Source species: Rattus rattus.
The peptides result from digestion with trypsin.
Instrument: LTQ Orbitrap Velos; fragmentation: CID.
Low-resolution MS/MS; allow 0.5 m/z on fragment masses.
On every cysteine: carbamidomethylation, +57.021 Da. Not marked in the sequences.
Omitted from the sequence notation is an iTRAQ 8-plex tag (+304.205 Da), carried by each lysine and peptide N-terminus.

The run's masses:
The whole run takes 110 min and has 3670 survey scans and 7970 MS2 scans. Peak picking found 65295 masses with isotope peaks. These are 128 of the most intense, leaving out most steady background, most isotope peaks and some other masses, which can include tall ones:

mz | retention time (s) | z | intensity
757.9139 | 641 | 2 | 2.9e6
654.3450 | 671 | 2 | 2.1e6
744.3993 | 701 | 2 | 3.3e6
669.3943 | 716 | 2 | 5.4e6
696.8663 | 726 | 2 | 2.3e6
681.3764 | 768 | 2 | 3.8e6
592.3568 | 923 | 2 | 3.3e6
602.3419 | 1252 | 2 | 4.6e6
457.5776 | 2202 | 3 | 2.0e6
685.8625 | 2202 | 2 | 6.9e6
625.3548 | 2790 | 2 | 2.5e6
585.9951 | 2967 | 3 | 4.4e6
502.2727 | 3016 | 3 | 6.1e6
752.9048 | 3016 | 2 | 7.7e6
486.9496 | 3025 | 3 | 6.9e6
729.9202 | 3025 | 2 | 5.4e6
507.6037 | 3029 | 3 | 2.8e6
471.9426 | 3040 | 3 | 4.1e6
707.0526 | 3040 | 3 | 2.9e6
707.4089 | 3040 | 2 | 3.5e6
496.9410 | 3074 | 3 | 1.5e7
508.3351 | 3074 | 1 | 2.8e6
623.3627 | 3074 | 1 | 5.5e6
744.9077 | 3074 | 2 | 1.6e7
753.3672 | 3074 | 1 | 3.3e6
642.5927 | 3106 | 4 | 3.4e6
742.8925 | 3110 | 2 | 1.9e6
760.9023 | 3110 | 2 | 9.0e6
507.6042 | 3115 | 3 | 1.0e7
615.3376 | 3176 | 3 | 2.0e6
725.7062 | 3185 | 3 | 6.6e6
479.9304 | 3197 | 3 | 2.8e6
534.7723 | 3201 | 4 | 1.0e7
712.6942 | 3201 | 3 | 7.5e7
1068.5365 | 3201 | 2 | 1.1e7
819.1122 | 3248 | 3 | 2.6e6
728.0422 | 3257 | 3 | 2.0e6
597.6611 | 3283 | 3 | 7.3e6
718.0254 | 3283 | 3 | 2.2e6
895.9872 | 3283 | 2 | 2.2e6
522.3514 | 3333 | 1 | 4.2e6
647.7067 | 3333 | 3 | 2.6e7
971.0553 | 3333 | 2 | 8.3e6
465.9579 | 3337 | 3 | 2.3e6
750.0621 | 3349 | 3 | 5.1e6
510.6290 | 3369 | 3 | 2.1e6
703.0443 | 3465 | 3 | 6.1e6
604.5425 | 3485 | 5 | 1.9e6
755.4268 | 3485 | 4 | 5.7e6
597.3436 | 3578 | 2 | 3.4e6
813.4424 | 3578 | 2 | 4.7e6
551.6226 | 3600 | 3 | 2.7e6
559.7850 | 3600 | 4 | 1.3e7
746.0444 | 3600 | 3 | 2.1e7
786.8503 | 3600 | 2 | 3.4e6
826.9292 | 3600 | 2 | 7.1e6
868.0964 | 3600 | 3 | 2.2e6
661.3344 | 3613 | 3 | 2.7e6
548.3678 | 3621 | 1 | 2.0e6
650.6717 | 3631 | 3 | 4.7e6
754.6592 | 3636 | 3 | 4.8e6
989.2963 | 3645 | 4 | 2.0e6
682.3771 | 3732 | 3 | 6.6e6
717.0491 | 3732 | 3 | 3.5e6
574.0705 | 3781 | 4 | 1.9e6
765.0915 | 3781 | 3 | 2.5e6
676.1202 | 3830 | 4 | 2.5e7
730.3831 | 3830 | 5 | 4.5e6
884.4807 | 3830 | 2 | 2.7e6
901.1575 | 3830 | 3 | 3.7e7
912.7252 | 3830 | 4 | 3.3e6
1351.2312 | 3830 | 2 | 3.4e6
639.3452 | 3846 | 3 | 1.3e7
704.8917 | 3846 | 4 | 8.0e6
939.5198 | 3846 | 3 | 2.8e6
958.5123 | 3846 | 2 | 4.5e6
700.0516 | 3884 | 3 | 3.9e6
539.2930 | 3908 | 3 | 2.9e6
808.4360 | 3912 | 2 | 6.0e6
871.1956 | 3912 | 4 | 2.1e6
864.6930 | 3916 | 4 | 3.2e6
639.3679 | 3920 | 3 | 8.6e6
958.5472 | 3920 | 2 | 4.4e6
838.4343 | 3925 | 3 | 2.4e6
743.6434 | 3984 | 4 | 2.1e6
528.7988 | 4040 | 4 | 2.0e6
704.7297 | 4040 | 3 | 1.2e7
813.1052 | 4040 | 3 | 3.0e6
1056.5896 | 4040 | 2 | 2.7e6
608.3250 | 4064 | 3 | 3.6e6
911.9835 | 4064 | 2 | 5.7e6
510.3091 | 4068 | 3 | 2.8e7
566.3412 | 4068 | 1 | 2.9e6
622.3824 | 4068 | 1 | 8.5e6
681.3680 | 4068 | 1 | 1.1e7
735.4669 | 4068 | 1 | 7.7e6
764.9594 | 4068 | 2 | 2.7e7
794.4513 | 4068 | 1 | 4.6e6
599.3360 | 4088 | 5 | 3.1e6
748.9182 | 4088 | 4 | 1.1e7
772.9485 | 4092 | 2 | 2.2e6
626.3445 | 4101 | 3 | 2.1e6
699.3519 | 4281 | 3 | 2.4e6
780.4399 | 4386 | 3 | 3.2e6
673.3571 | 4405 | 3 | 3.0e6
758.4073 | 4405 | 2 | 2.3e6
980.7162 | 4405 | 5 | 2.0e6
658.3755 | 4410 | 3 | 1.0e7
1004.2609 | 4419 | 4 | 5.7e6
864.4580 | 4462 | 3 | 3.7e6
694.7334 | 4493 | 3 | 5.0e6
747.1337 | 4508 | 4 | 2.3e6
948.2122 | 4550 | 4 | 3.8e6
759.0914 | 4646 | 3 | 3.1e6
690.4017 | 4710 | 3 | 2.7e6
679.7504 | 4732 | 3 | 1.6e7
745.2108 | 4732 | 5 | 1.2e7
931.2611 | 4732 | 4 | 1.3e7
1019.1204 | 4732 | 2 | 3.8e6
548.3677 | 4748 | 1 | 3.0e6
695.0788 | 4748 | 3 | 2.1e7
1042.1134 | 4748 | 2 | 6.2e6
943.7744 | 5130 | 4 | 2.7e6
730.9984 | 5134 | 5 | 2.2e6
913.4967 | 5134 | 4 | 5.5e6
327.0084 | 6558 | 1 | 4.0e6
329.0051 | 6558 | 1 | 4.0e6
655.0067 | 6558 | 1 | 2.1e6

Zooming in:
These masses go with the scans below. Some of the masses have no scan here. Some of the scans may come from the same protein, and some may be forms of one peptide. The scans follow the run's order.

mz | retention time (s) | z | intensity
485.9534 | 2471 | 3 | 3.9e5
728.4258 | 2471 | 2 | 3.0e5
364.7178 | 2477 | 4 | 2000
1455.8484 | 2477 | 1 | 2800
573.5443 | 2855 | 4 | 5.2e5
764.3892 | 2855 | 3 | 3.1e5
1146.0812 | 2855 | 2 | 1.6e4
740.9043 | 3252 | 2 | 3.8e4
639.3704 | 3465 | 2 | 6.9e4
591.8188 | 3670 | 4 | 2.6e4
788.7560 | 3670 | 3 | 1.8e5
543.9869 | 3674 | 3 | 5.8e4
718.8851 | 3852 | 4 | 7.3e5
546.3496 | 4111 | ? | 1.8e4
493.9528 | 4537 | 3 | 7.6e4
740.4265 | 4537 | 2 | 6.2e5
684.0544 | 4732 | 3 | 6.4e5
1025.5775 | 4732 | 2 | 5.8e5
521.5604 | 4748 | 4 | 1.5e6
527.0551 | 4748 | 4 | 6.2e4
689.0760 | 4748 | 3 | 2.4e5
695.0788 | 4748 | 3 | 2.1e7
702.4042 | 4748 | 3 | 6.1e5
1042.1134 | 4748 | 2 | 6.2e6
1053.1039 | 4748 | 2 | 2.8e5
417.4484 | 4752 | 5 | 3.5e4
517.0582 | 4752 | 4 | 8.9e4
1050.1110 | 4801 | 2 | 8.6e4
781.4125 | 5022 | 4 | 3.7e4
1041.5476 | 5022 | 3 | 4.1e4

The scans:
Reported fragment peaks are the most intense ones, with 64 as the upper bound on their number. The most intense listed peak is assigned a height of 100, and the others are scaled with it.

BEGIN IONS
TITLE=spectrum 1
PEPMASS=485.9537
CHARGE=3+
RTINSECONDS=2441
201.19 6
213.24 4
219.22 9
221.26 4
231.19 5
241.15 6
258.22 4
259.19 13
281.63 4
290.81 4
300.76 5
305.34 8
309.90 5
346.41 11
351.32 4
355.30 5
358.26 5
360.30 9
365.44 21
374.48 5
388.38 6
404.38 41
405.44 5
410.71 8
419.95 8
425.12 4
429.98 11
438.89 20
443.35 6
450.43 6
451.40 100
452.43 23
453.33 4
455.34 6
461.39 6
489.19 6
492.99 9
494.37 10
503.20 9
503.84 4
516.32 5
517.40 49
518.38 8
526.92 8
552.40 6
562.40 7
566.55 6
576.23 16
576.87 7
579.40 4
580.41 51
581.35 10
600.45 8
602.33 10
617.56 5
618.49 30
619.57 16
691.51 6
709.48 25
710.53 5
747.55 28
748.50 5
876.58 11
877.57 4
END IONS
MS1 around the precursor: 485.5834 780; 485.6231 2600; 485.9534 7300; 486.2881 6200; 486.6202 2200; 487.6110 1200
Peak identities:
355.30: y3²⁺
365.44: b4-H2O²⁺
404.38: b1
405.44: b1 isotope
419.95: y4²⁺
429.98: b5-H2O²⁺
438.89: b5²⁺
451.40: y1
452.43: y1 isotope
494.37: b6-H2O²⁺
503.20: b6²⁺
517.40: b2
518.38: b2 isotope
526.92: y6²⁺
562.40: y2-H2O
580.41: y2
581.35: y2 isotope
600.45: b3-H2O
618.49: b3
619.57: b3 isotope
709.48: y3
710.53: y3 isotope
747.55: b4
748.50: b4 isotope
876.58: b5
877.57: b5 isotope
Call: VLTEEEK - probable, 90%; else VITEEEK - outside chance, 5%
These differ only by I and L, which have the same mass.
Source protein: Secretogranin-1 (Chgb, O35314, Rattus norvegicus) (or a close relative)

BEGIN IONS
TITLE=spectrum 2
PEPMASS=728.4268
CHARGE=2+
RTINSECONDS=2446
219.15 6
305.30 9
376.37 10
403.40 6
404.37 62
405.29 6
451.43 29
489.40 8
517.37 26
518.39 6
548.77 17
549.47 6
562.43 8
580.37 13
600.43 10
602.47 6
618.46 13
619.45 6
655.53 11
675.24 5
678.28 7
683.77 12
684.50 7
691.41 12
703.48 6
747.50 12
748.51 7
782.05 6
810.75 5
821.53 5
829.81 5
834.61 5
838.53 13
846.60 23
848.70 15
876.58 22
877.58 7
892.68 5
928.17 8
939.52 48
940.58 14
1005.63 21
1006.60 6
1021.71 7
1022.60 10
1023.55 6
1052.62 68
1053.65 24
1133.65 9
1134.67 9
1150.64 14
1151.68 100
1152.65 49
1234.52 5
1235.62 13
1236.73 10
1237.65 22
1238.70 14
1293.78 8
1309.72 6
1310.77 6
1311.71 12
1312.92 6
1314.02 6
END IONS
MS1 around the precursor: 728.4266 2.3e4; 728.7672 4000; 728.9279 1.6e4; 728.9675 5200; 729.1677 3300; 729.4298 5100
The same neutral mass as scan 1, at another charge and at about the same time. The peaks in common include scan 1's b1, b2, b3, b4, b5, y1 and y2.
Peak identities:
376.37: a1
404.37: b1
405.29: b1 isotope
451.43: y1
489.40: a2
517.37: b2
518.39: b2 isotope
562.43: y2-H2O
580.37: y2
600.43: b3-H2O
618.46: b3
619.45: b3 isotope
691.41: y3-H2O
747.50: b4
748.51: b4 isotope
821.53: y4-NH3
838.53: y4
876.58: b5
877.58: b5 isotope
939.52: y5
940.58: y5 isotope
1005.63: b6
1006.60: b6 isotope
1052.62: y6
1053.65: y6 isotope
Call: VLTEEEK - probable, 90%; else VITEEEK - outside chance, 5%
These differ only by I and L, which have the same mass.
Source protein: Secretogranin-1 (Chgb, O35314, Rattus norvegicus) (or a close relative)

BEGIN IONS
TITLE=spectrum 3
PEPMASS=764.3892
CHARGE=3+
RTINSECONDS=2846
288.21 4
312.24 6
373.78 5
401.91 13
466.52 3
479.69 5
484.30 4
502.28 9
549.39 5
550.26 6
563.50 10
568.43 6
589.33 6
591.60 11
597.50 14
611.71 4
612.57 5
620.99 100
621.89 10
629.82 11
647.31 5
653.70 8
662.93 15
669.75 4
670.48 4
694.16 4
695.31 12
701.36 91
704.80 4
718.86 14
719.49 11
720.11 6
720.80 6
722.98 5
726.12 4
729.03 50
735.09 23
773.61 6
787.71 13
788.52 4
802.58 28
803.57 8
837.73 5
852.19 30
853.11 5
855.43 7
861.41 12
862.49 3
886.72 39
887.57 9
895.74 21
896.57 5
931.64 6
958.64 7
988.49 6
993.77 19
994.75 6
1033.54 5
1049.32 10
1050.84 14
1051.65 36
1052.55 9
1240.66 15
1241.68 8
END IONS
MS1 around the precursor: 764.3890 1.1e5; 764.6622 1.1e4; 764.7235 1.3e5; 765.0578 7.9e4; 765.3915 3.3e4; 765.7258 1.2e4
Peak identities:
401.91: b4²⁺
466.52: b5²⁺
484.30: y5-H2O
502.28: y5
563.50: b7²⁺
589.33: y6
597.50: b13³⁺
620.99: b8²⁺
629.82: b14³⁺
662.93: b15³⁺
670.48: b3-NH3
701.36: b16³⁺
718.86: b10²⁺
735.09: b17³⁺
787.71: b11²⁺
802.58: b4
803.57: b4 isotope
852.19: b12²⁺
855.43: y8
886.72: b13-H2O²⁺
895.74: b13²⁺
931.64: b5
988.49: b6
993.77: b15²⁺
1033.54: y10-H2O
1051.65: y10
1052.55: y10 isotope
1240.66: b8
1241.68: b8 isotope
Call: RLLDEGHDPVHESPVDTA - secure, 99%
Source protein: Secretogranin-1 (Chgb, O35314, Rattus norvegicus)

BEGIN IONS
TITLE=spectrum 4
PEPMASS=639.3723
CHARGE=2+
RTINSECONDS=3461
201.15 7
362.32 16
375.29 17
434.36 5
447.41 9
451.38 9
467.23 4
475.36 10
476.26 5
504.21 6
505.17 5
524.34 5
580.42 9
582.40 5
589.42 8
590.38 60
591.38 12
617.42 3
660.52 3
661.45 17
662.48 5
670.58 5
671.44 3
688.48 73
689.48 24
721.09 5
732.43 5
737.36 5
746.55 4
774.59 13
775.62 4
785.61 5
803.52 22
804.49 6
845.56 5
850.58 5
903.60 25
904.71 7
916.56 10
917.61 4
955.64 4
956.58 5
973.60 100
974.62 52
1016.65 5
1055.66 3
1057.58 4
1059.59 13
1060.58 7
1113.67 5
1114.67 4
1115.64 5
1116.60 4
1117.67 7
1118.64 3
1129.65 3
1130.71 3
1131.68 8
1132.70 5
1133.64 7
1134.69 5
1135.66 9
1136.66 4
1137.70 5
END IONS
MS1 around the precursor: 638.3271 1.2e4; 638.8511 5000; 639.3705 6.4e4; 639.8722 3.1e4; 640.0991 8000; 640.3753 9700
Peak identities:
362.32: b1
375.29: y3
447.41: a2
475.36: b2
590.38: b3
591.38: b3 isotope
617.42: y5
661.45: b4
662.48: b4 isotope
688.48: y6
689.48: y6 isotope
746.55: a5
774.59: b5
775.62: b5 isotope
803.52: y7
804.49: y7 isotope
903.60: b6
904.71: b6 isotope
916.56: y8
917.61: y8 isotope
1016.65: b7
Call: GLDAIELSR - secure, 99%
Source protein: Leucine-rich PPR motif-containing protein, mitochondrial (Lrpprc, Q5SGE0, Rattus norvegicus)

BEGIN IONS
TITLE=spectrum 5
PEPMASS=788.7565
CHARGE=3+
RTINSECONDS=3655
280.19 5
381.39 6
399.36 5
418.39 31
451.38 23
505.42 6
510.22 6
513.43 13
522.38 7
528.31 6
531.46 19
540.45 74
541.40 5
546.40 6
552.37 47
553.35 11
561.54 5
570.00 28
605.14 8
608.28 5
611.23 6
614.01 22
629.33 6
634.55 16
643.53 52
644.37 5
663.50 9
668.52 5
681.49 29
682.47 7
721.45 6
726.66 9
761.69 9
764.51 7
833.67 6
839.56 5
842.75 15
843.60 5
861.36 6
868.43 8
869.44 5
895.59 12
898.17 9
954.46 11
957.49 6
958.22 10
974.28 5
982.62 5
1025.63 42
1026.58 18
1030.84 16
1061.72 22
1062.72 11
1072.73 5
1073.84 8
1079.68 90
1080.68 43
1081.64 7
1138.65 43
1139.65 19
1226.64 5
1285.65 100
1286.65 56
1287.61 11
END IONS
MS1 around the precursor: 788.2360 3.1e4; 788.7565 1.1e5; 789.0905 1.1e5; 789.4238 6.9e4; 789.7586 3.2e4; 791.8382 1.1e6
Peak identities:
418.39: b1
451.38: y1
505.42: b2
513.43: b7²⁺
540.45: y7²⁺
552.37: y2
553.35: y2 isotope
570.00: b8²⁺
614.01: y8²⁺
634.55: b9-H2O²⁺
643.53: b9²⁺
663.50: y3-H2O
668.52: b3
681.49: y3
682.47: y3 isotope
726.66: b11-H2O²⁺
764.51: y4-H2O
833.67: b13-H2O²⁺
839.56: b5
842.75: b13²⁺
895.59: y5
898.17: b14-H2O²⁺
954.46: b6
957.49: b15²⁺
974.28: y15²⁺
982.62: y6
1025.63: b7
1026.58: b7 isotope
1061.72: y7-H2O
1062.72: y7-H2O isotope
1079.68: y7
1080.68: y7 isotope
1138.65: b8
1139.65: b8 isotope
1226.64: y8
1285.65: b9
1286.65: b9 isotope
Call: ISYGNDALM[Oxidation]PSLTETK - secure, 99%
Source protein: Amyloid-beta precursor protein (App, P08592, Rattus norvegicus)

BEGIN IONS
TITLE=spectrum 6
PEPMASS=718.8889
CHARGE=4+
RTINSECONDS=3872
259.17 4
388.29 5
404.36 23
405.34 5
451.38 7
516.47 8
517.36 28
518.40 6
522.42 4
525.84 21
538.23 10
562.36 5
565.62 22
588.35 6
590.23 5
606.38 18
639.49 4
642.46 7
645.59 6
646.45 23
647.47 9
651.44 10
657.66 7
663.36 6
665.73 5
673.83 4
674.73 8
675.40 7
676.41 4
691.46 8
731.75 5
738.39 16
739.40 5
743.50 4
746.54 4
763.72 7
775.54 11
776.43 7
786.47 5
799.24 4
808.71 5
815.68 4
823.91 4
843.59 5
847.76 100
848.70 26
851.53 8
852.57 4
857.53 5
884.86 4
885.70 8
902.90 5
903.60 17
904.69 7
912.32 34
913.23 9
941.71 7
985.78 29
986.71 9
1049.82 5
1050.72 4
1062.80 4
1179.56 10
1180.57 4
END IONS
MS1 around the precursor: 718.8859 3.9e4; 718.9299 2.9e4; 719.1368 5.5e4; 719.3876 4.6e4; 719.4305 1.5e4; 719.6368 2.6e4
Peak identities:
404.36: b1
405.34: b1 isotope
517.36: b2
518.40: b2 isotope
525.84: b6²⁺
538.23: y4
565.62: y12³⁺
642.46: y8²⁺
646.45: b3
647.47: b3 isotope
651.44: y5
738.39: y6
739.40: y6 isotope
763.72: y10²⁺
775.54: b4
776.43: b4 isotope
799.24: y11²⁺
847.76: y12²⁺
851.53: y7
852.57: y7 isotope
903.60: b5
904.69: b5 isotope
912.32: y13²⁺
985.78: y14²⁺
1049.82: y15²⁺
1179.56: b7
1180.57: b7 isotope
Call: VIEEQM[Oxidation]EPALEKLSIM[Oxidation]SER - secure, 99%
Source protein: Leucine-rich PPR motif-containing protein, mitochondrial (Lrpprc, Q5SGE0, Rattus norvegicus)

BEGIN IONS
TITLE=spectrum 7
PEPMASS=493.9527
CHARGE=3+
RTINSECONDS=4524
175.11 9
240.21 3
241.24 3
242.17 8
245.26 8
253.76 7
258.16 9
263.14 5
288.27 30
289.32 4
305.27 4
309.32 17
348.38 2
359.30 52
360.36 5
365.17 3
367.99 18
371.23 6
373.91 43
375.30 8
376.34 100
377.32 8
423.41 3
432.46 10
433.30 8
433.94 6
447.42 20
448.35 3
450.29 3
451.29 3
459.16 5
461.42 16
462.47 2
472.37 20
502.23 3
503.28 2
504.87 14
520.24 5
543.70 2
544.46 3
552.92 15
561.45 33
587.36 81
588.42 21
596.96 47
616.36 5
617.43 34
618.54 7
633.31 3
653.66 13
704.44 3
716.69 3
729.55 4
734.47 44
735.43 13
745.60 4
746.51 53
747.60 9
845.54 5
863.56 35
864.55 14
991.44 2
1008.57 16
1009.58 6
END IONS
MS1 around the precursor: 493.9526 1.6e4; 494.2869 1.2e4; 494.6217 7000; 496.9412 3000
Peak identities:
175.11: y1
288.27: y2
309.32: b3²⁺
348.38: a1
359.30: y3
360.36: y3 isotope
367.99: y6²⁺
373.91: b4²⁺
376.34: b1
377.32: b1 isotope
432.46: y7²⁺
447.42: b5²⁺
461.42: a2
472.37: y4
504.87: b6²⁺
552.92: y9²⁺
561.45: b7²⁺
587.36: y5
588.42: y5 isotope
596.96: b8²⁺
617.43: b3
618.54: b3 isotope
653.66: b9²⁺
729.55: b4-NH3
734.47: y6
735.43: y6 isotope
746.51: b4
747.60: b4 isotope
845.54: y7-H2O
863.56: y7
864.55: y7 isotope
1008.57: b6
1009.58: b6 isotope
Call: ALQEFDLALR - secure, 99%
Source protein: Probable ATP-dependent RNA helicase DDX27 (Ddx27, B1H269, Rattus norvegicus)

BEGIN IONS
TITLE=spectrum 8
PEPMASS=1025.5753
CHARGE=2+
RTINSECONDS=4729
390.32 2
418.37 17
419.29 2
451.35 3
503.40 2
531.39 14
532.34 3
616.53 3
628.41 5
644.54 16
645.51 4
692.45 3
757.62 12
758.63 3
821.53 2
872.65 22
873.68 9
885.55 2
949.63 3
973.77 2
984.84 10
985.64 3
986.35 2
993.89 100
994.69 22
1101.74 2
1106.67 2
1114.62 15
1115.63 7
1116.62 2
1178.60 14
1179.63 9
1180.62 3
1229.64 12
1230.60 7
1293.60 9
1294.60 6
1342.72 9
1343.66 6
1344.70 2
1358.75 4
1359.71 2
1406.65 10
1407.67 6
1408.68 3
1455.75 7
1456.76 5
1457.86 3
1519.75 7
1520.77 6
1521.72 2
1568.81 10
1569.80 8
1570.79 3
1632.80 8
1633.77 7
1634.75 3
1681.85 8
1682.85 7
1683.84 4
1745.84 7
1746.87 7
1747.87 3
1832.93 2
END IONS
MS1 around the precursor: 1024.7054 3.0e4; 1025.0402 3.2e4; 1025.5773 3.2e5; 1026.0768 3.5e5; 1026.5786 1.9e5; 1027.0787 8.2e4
Peak identities:
390.32: a1
418.37: b1
419.29: b1 isotope
503.40: a2
531.39: b2
532.34: b2 isotope
616.53: a3
644.54: b3
645.51: b3 isotope
692.45: y6
757.62: b4
758.63: b4 isotope
821.53: y7
872.65: b5
873.68: b5 isotope
949.63: y8
973.77: b6
1101.74: b7
1178.60: y10
1179.63: y10 isotope
1229.64: b8
1230.60: b8 isotope
1293.60: y11
1294.60: y11 isotope
1358.75: b9
1359.71: b9 isotope
1406.65: y12
1407.67: y12 isotope
1519.75: y13
1520.77: y13 isotope
1745.84: b13-NH3
1746.87: b13-NH3 isotope
Call: LLLLDTQQESGM[Oxidation]LLR - secure, 99%
Source protein: Pre-rRNA-processing protein TSR1 homolog (Tsr1, D3ZEM8, Rattus norvegicus)

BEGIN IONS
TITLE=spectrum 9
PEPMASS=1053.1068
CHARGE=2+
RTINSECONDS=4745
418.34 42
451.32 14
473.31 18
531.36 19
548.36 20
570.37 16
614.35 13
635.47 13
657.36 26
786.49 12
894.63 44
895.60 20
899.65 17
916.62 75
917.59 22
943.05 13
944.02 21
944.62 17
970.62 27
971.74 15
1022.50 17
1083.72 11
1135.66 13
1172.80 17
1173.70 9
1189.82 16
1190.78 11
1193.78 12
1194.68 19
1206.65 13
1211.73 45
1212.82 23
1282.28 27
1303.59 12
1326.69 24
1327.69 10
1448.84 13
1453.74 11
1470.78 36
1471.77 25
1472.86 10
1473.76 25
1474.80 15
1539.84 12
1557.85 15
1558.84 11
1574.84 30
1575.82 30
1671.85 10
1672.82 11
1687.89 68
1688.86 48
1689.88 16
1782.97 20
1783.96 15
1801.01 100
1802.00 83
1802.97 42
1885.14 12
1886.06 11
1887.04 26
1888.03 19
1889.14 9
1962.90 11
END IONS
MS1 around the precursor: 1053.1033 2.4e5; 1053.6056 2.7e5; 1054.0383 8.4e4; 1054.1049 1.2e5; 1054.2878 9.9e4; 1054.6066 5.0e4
Peak identities:
418.34: b1
451.32: y1
531.36: b2
548.36: y2
614.35: b3-H2O
635.47: y3
786.49: y4
894.63: b5
895.60: b5 isotope
899.65: y5
970.62: y6
971.74: y6 isotope
1022.50: b6
1083.72: y7
1135.66: b7
1193.78: y8-H2O
1194.68: y8-NH3
1206.65: b8
1211.73: y8
1212.82: y8 isotope
1326.69: y9
1327.69: y9 isotope
1453.74: b10-NH3
1470.78: b10
1471.77: b10 isotope
1473.76: y10
1474.80: y10 isotope
1539.84: b11-H2O
1557.85: b11
1558.84: b11 isotope
1574.84: y11
1575.82: y11 isotope
1687.89: y12
1688.86: y12 isotope
Call: ILTFDQLALESPK with a sodium ion in place of a proton (+21.982 Da); the site is not settled - probable, 90%
Source protein: Large ribosomal subunit protein eL18 (Rpl18, P12001, Rattus norvegicus)

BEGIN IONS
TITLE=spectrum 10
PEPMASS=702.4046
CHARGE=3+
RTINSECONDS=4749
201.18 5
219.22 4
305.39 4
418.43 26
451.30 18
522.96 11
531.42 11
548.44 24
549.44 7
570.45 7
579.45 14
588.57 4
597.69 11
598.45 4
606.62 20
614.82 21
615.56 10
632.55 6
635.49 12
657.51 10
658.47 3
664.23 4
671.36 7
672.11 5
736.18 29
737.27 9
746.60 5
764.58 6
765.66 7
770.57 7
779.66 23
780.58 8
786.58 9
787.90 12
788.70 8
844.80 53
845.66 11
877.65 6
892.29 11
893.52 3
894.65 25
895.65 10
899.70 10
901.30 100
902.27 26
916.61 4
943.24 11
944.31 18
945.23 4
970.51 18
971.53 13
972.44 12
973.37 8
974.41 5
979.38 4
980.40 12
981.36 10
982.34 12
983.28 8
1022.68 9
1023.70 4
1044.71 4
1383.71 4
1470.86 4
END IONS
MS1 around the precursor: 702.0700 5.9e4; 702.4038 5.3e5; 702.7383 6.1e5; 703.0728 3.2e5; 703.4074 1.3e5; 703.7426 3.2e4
Peak identities: none
Call: not identified

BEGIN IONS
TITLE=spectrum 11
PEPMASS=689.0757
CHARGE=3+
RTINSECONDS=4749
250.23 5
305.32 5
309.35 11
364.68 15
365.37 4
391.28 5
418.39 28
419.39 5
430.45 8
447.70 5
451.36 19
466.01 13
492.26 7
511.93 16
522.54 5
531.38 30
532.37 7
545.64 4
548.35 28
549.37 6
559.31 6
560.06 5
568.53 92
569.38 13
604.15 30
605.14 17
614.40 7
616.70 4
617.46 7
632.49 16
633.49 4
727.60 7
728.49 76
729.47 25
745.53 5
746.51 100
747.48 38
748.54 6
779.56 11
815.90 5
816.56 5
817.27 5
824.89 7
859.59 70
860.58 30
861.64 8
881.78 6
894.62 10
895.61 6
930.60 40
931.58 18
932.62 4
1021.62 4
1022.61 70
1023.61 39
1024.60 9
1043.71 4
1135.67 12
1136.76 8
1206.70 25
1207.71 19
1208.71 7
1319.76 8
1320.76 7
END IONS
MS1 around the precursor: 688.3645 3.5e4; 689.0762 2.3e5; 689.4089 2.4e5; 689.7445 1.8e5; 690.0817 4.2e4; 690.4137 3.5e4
Against scan 9, this peptide measures about 39.99 Da lighter. Shared peaks include that scan's b1, b2, b5, b6, b7, b8, y1 and y2. Moved by the same mass: that scan's y4 to 746.51, y5 to 859.59, y6 to 930.60, y7 to 1043.71.
Peak identities:
309.35: y3²⁺
418.39: b1
419.39: b1 isotope
430.45: y5²⁺
451.36: y1
466.01: y6²⁺
511.93: b6²⁺
522.54: y7²⁺
531.38: b2
532.37: b2 isotope
548.35: y2
549.37: y2 isotope
568.53: b7²⁺
604.15: b8²⁺
614.40: b3-H2O
617.46: y3
632.49: b3
633.49: b3 isotope
728.49: y4-H2O
746.51: y4
747.48: y4 isotope
779.56: b4
859.59: y5
860.58: y5 isotope
894.62: b5
895.61: b5 isotope
930.60: y6
931.58: y6 isotope
1022.61: b6
1023.61: b6 isotope
1043.71: y7
1135.67: b7
1136.76: b7 isotope
1206.70: b8
1207.71: b8 isotope
1319.76: b9
1320.76: b9 isotope
Call: ILTFDQLALES[Dehydrated]PK - probable, 85%
Source protein: Large ribosomal subunit protein eL18 (Rpl18, P12001, Rattus norvegicus)

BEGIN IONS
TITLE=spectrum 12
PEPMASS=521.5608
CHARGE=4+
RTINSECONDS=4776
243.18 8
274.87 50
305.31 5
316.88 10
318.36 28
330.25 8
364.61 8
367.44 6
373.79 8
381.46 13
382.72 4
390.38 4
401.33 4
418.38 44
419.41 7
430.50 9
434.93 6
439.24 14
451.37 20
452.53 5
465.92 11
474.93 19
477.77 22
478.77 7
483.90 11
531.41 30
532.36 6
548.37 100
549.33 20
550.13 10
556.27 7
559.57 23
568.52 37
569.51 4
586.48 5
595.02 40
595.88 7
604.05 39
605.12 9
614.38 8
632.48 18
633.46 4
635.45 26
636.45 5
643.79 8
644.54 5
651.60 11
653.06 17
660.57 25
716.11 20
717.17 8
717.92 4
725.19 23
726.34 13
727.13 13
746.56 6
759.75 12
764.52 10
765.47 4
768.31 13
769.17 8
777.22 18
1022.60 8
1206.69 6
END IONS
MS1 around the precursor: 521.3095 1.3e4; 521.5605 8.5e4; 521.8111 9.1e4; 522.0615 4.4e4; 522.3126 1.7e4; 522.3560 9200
Against scan 11, this peptide measures about 18.01 Da heavier. Recurring here: scan 11's b1, b3, b6, b7²⁺, b8, b8²⁺, y1 and y2. Moved by the same mass, divided by the ion's charge: scan 11's y3 to 635.45, y3²⁺ to 318.36, y4 to 764.52, y6²⁺ to 474.93.
Peak identities:
274.87: y2²⁺
316.88: b3²⁺
318.36: y3²⁺
382.72: y4²⁺
390.38: a1
418.38: b1
419.41: b1 isotope
451.37: y1
452.53: y1 isotope
465.92: y6-H2O²⁺
474.93: y6²⁺
531.41: b2 or y7²⁺
548.37: y2
549.33: y2 isotope
559.57: b7-H2O²⁺
568.52: b7²⁺
586.48: y8-H2O²⁺
595.02: b8-H2O²⁺
604.05: b8²⁺
614.38: b3-H2O
632.48: b3
633.46: b3 isotope
635.45: y3
636.45: y3 isotope
651.60: b9-H2O²⁺
653.06: y9²⁺
660.57: b9²⁺
716.11: b10-H2O²⁺
725.19: b10²⁺
746.56: y4-H2O
759.75: b11-H2O²⁺
764.52: y4
765.47: y4 isotope
777.22: y11²⁺
1022.60: b6
1206.69: b8
Call: ILTFDQLALESPK - secure, 99%
Source protein: Large ribosomal subunit protein eL18 (Rpl18, P12001, Rattus norvegicus)

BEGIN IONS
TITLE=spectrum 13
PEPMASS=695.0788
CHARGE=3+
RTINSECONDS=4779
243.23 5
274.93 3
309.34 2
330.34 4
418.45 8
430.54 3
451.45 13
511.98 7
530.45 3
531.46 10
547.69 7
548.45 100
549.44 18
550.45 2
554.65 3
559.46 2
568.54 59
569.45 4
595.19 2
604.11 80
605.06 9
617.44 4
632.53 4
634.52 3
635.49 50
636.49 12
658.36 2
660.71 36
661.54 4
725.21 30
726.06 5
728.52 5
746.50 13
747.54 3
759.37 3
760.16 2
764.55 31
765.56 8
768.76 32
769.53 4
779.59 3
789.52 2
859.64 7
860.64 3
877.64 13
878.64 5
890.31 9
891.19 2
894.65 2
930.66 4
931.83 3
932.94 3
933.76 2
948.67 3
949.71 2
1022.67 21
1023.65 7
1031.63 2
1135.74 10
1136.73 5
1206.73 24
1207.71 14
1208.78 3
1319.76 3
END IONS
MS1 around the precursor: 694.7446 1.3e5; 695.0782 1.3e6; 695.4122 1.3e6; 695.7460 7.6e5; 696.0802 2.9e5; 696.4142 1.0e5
Same neutral mass as scan 12, in a different charge state and at about the same time. Shared peaks include that scan's b8²⁺, b9²⁺, b10²⁺, y1, y2, y2²⁺, y3 and y4.
Peak identities:
274.93: y2²⁺
418.45: b1
451.45: y1
511.98: b6²⁺
530.45: y2-H2O
531.46: b2 or y7²⁺
548.45: y2
549.44: y2 isotope
568.54: b7²⁺
604.11: b8²⁺
617.44: y3-H2O
632.53: b3
635.49: y3
636.49: y3 isotope
660.71: b9²⁺
725.21: b10²⁺
746.50: y4-H2O
764.55: y4
765.56: y4 isotope
768.76: b11²⁺
779.59: b4
859.64: y5-H2O
877.64: y5
878.64: y5 isotope
894.65: b5
930.66: y6-H2O
931.83: y6-H2O isotope
948.67: y6
949.71: y6 isotope
1022.67: b6
1023.65: b6 isotope
1135.74: b7
1136.73: b7 isotope
1206.73: b8
1207.71: b8 isotope
1319.76: b9
Call: ILTFDQLALESPK - secure, 99%
Source protein: Large ribosomal subunit protein eL18 (Rpl18, P12001, Rattus norvegicus)

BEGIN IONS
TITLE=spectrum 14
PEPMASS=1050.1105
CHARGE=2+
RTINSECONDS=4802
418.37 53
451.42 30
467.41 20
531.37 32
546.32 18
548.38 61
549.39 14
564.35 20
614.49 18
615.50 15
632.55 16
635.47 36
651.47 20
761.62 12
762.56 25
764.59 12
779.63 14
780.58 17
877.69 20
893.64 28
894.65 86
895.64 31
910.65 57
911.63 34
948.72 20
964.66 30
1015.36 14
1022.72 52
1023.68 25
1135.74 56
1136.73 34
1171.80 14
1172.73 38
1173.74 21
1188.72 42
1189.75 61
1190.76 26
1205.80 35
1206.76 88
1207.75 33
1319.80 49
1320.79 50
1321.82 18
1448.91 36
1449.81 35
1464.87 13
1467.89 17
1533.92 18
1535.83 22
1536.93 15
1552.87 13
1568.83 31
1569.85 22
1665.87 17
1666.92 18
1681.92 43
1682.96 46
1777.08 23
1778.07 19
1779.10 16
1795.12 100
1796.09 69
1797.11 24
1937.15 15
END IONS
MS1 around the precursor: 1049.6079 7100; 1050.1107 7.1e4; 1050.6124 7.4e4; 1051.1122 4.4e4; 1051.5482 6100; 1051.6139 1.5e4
Against scan 13, the neutral mass is about 15.99 Da heavier. Shared peaks include scan 13's b3, b4, b5, b6, b7, b8, b9 and y1. Moved by the same mass: that scan's y2 to 564.35, y3 to 651.47, y4 to 780.58, y5 to 893.64, y6 to 964.66.
Peak identities:
418.37: b1
451.42: y1
531.37: b2
546.32: y2-H2O
564.35: y2
614.49: b3-H2O
632.55: b3
651.47: y3
761.62: b4-H2O
762.56: y4-H2O or b4-NH3
779.63: b4
780.58: y4
893.64: y5
894.65: b5
895.64: b5 isotope
964.66: y6
1022.72: b6
1023.68: b6 isotope
1135.74: b7
1136.73: b7 isotope
1188.72: b8-H2O or y8-NH3
1189.75: b8-NH3
1190.76: b8-NH3 isotope
1205.80: y8
1206.76: b8
1207.75: b8 isotope
1319.80: b9
1320.79: y9
1321.82: y9 isotope
1448.91: b10
1449.81: b10 isotope
1467.89: y10
1535.83: b11
1536.93: b11 isotope
1568.83: y11
1569.85: y11 isotope
1681.92: y12
1682.96: y12 isotope
Call: ILTFDQLALESP[Oxidation]K - favoured, 75%
Source protein: Large ribosomal subunit protein eL18 (Rpl18, P12001, Rattus norvegicus), if the peptide is right

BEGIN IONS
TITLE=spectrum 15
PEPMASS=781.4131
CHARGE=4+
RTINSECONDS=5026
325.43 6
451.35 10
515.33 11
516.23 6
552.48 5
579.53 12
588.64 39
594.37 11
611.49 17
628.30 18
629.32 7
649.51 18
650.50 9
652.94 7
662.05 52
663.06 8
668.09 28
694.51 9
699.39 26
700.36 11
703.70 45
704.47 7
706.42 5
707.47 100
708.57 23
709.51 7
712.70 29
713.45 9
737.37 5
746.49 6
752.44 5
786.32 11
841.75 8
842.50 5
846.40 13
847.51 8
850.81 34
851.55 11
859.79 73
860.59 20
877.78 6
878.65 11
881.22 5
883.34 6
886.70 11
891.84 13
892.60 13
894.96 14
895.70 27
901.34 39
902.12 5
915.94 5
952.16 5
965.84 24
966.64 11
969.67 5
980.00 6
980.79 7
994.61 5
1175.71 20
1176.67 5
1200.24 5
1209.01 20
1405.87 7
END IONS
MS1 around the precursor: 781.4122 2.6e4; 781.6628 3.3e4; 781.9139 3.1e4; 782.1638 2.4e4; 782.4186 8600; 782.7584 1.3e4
Peak identities:
325.43: y3²⁺
451.35: y1
552.48: y2
588.64: y8²⁺
594.37: b3
611.49: b10²⁺
649.51: y3
650.50: y3 isotope
662.05: y9²⁺
668.09: b11²⁺
694.51: b12-H2O²⁺
703.70: b12²⁺
707.47: b4
708.57: b4 isotope
712.70: y10²⁺
746.49: y4-NH3
841.75: b14-H2O²⁺
850.81: b14²⁺
859.79: y12²⁺
878.65: y5
894.96: y13²⁺
901.34: b15²⁺
965.84: b16-H2O²⁺
980.00: y15²⁺
1175.71: y8
1176.67: y8 isotope
1209.01: y20²⁺
Call: AM[Oxidation]ALPSSGEGLAFFTFPSIDNPTK - secure, 99%
Source protein: Heme oxygenase 1 (Hmox1, P06762, Rattus norvegicus)

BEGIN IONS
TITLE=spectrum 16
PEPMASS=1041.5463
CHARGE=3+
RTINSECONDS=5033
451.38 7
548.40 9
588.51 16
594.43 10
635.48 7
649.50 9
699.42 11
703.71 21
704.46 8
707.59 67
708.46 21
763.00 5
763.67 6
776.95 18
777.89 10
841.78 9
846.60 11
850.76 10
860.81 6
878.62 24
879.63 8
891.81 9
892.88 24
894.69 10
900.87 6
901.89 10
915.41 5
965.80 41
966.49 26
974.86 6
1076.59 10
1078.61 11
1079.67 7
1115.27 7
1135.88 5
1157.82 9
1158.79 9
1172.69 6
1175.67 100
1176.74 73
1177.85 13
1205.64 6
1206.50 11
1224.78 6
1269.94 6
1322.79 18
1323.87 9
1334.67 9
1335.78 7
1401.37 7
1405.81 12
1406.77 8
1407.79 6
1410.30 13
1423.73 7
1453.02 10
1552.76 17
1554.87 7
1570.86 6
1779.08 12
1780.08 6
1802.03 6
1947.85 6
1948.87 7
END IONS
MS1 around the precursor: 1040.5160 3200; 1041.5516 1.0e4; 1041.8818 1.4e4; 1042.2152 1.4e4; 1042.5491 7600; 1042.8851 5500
The same neutral mass as scan 15, at another charge and at about the same time. Recurring here: scan 15's b4, b12²⁺, b15²⁺, y1, y3, y5, y8 and y8²⁺.
Peak identities:
451.38: y1
588.51: y8²⁺
594.43: b3
649.50: y3
703.71: b12²⁺
707.59: b4
708.46: b4 isotope
763.67: y4
776.95: b13²⁺
841.78: b14-H2O²⁺
850.76: b14²⁺ or y12-H2O²⁺
878.62: y5
879.63: y5 isotope
900.87: b15²⁺
965.80: b16-H2O²⁺
1078.61: y7
1079.67: y7 isotope
1158.79: y8-NH3
1175.67: y8
1176.74: y8 isotope
1322.79: y9
1323.87: y9 isotope
1334.67: b11
1335.78: b11 isotope
1405.81: b12
1423.73: y10
1552.76: b13
1570.86: y11
Call: AM[Oxidation]ALPSSGEGLAFFTFPSIDNPTK - secure, 99%
Source protein: Heme oxygenase 1 (Hmox1, P06762, Rattus norvegicus)

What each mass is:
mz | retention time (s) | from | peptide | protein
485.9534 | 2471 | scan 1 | VLTEEEK | Chgb (or a close relative)
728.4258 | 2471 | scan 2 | VLTEEEK | Chgb (or a close relative)
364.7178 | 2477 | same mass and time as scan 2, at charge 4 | VLTEEEK | Chgb (or a close relative)
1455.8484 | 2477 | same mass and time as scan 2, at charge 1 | VLTEEEK | Chgb (or a close relative)
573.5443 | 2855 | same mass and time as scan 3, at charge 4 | RLLDEGHDPVHESPVDTA | Chgb
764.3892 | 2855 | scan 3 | RLLDEGHDPVHESPVDTA | Chgb
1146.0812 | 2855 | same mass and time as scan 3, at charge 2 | RLLDEGHDPVHESPVDTA | Chgb
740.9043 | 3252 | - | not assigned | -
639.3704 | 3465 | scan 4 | GLDAIELSR | Lrpprc
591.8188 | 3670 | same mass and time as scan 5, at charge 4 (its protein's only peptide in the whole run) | ISYGNDALM[Oxidation]PSLTETK | App (rests on one peptide)
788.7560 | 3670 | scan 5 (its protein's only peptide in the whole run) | ISYGNDALM[Oxidation]PSLTETK | App (rests on one peptide)
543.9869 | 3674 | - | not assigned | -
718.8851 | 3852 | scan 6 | VIEEQM[Oxidation]EPALEKLSIM[Oxidation]SER | Lrpprc
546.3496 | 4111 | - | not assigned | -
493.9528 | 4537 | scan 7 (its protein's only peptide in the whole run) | ALQEFDLALR | Ddx27 (rests on one peptide)
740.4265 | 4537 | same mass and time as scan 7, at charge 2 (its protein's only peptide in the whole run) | ALQEFDLALR | Ddx27 (rests on one peptide)
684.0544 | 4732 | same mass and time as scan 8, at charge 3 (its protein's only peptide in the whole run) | LLLLDTQQESGM[Oxidation]LLR | Tsr1 (rests on one peptide)
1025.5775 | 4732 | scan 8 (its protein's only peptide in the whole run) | LLLLDTQQESGM[Oxidation]LLR | Tsr1 (rests on one peptide)
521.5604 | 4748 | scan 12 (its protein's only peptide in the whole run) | ILTFDQLALESPK | Rpl18 (rests on one peptide)
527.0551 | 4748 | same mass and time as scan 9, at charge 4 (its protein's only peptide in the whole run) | ILTFDQLALESPK, carrying a sodium ion in place of a proton (+21.982 Da) at an undetermined site | Rpl18 (rests on one peptide)
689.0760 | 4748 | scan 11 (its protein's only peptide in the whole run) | ILTFDQLALES[Dehydrated]PK | Rpl18 (rests on one peptide)
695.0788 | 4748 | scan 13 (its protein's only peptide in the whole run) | ILTFDQLALESPK | Rpl18 (rests on one peptide)
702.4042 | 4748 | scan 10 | not assigned | -
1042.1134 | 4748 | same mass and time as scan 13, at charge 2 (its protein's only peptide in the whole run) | ILTFDQLALESPK | Rpl18 (rests on one peptide)
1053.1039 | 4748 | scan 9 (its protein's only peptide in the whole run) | ILTFDQLALESPK with a sodium ion in place of a proton (+21.982 Da); the site is not settled | Rpl18 (rests on one peptide)
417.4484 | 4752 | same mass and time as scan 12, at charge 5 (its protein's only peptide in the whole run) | ILTFDQLALESPK | Rpl18 (rests on one peptide)
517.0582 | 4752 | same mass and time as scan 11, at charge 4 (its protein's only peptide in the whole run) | ILTFDQLALES[Dehydrated]PK | Rpl18 (rests on one peptide)
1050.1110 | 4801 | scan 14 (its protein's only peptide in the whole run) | ILTFDQLALESP[Oxidation]K (uncertain) | Rpl18, if the peptide is right (rests on one peptide)
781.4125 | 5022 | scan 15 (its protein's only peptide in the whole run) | AM[Oxidation]ALPSSGEGLAFFTFPSIDNPTK | Hmox1 (rests on one peptide)
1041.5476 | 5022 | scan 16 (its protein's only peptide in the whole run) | AM[Oxidation]ALPSSGEGLAFFTFPSIDNPTK | Hmox1 (rests on one peptide)

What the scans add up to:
- Scans 1, 2 and 3: 2 peptides of Secretogranin-1 (Chgb, O35314, Rattus norvegicus). These scans cover residues 434-451 and 645-651 of its 675 residues. 1 of the peptides could also come from a close relative.
- Scans 4 and 6: 2 peptides of Leucine-rich PPR motif-containing protein, mitochondrial (Lrpprc, Q5SGE0, Rattus norvegicus). These scans cover residues 1166-1174 and 1223-1241 of its 1392 residues.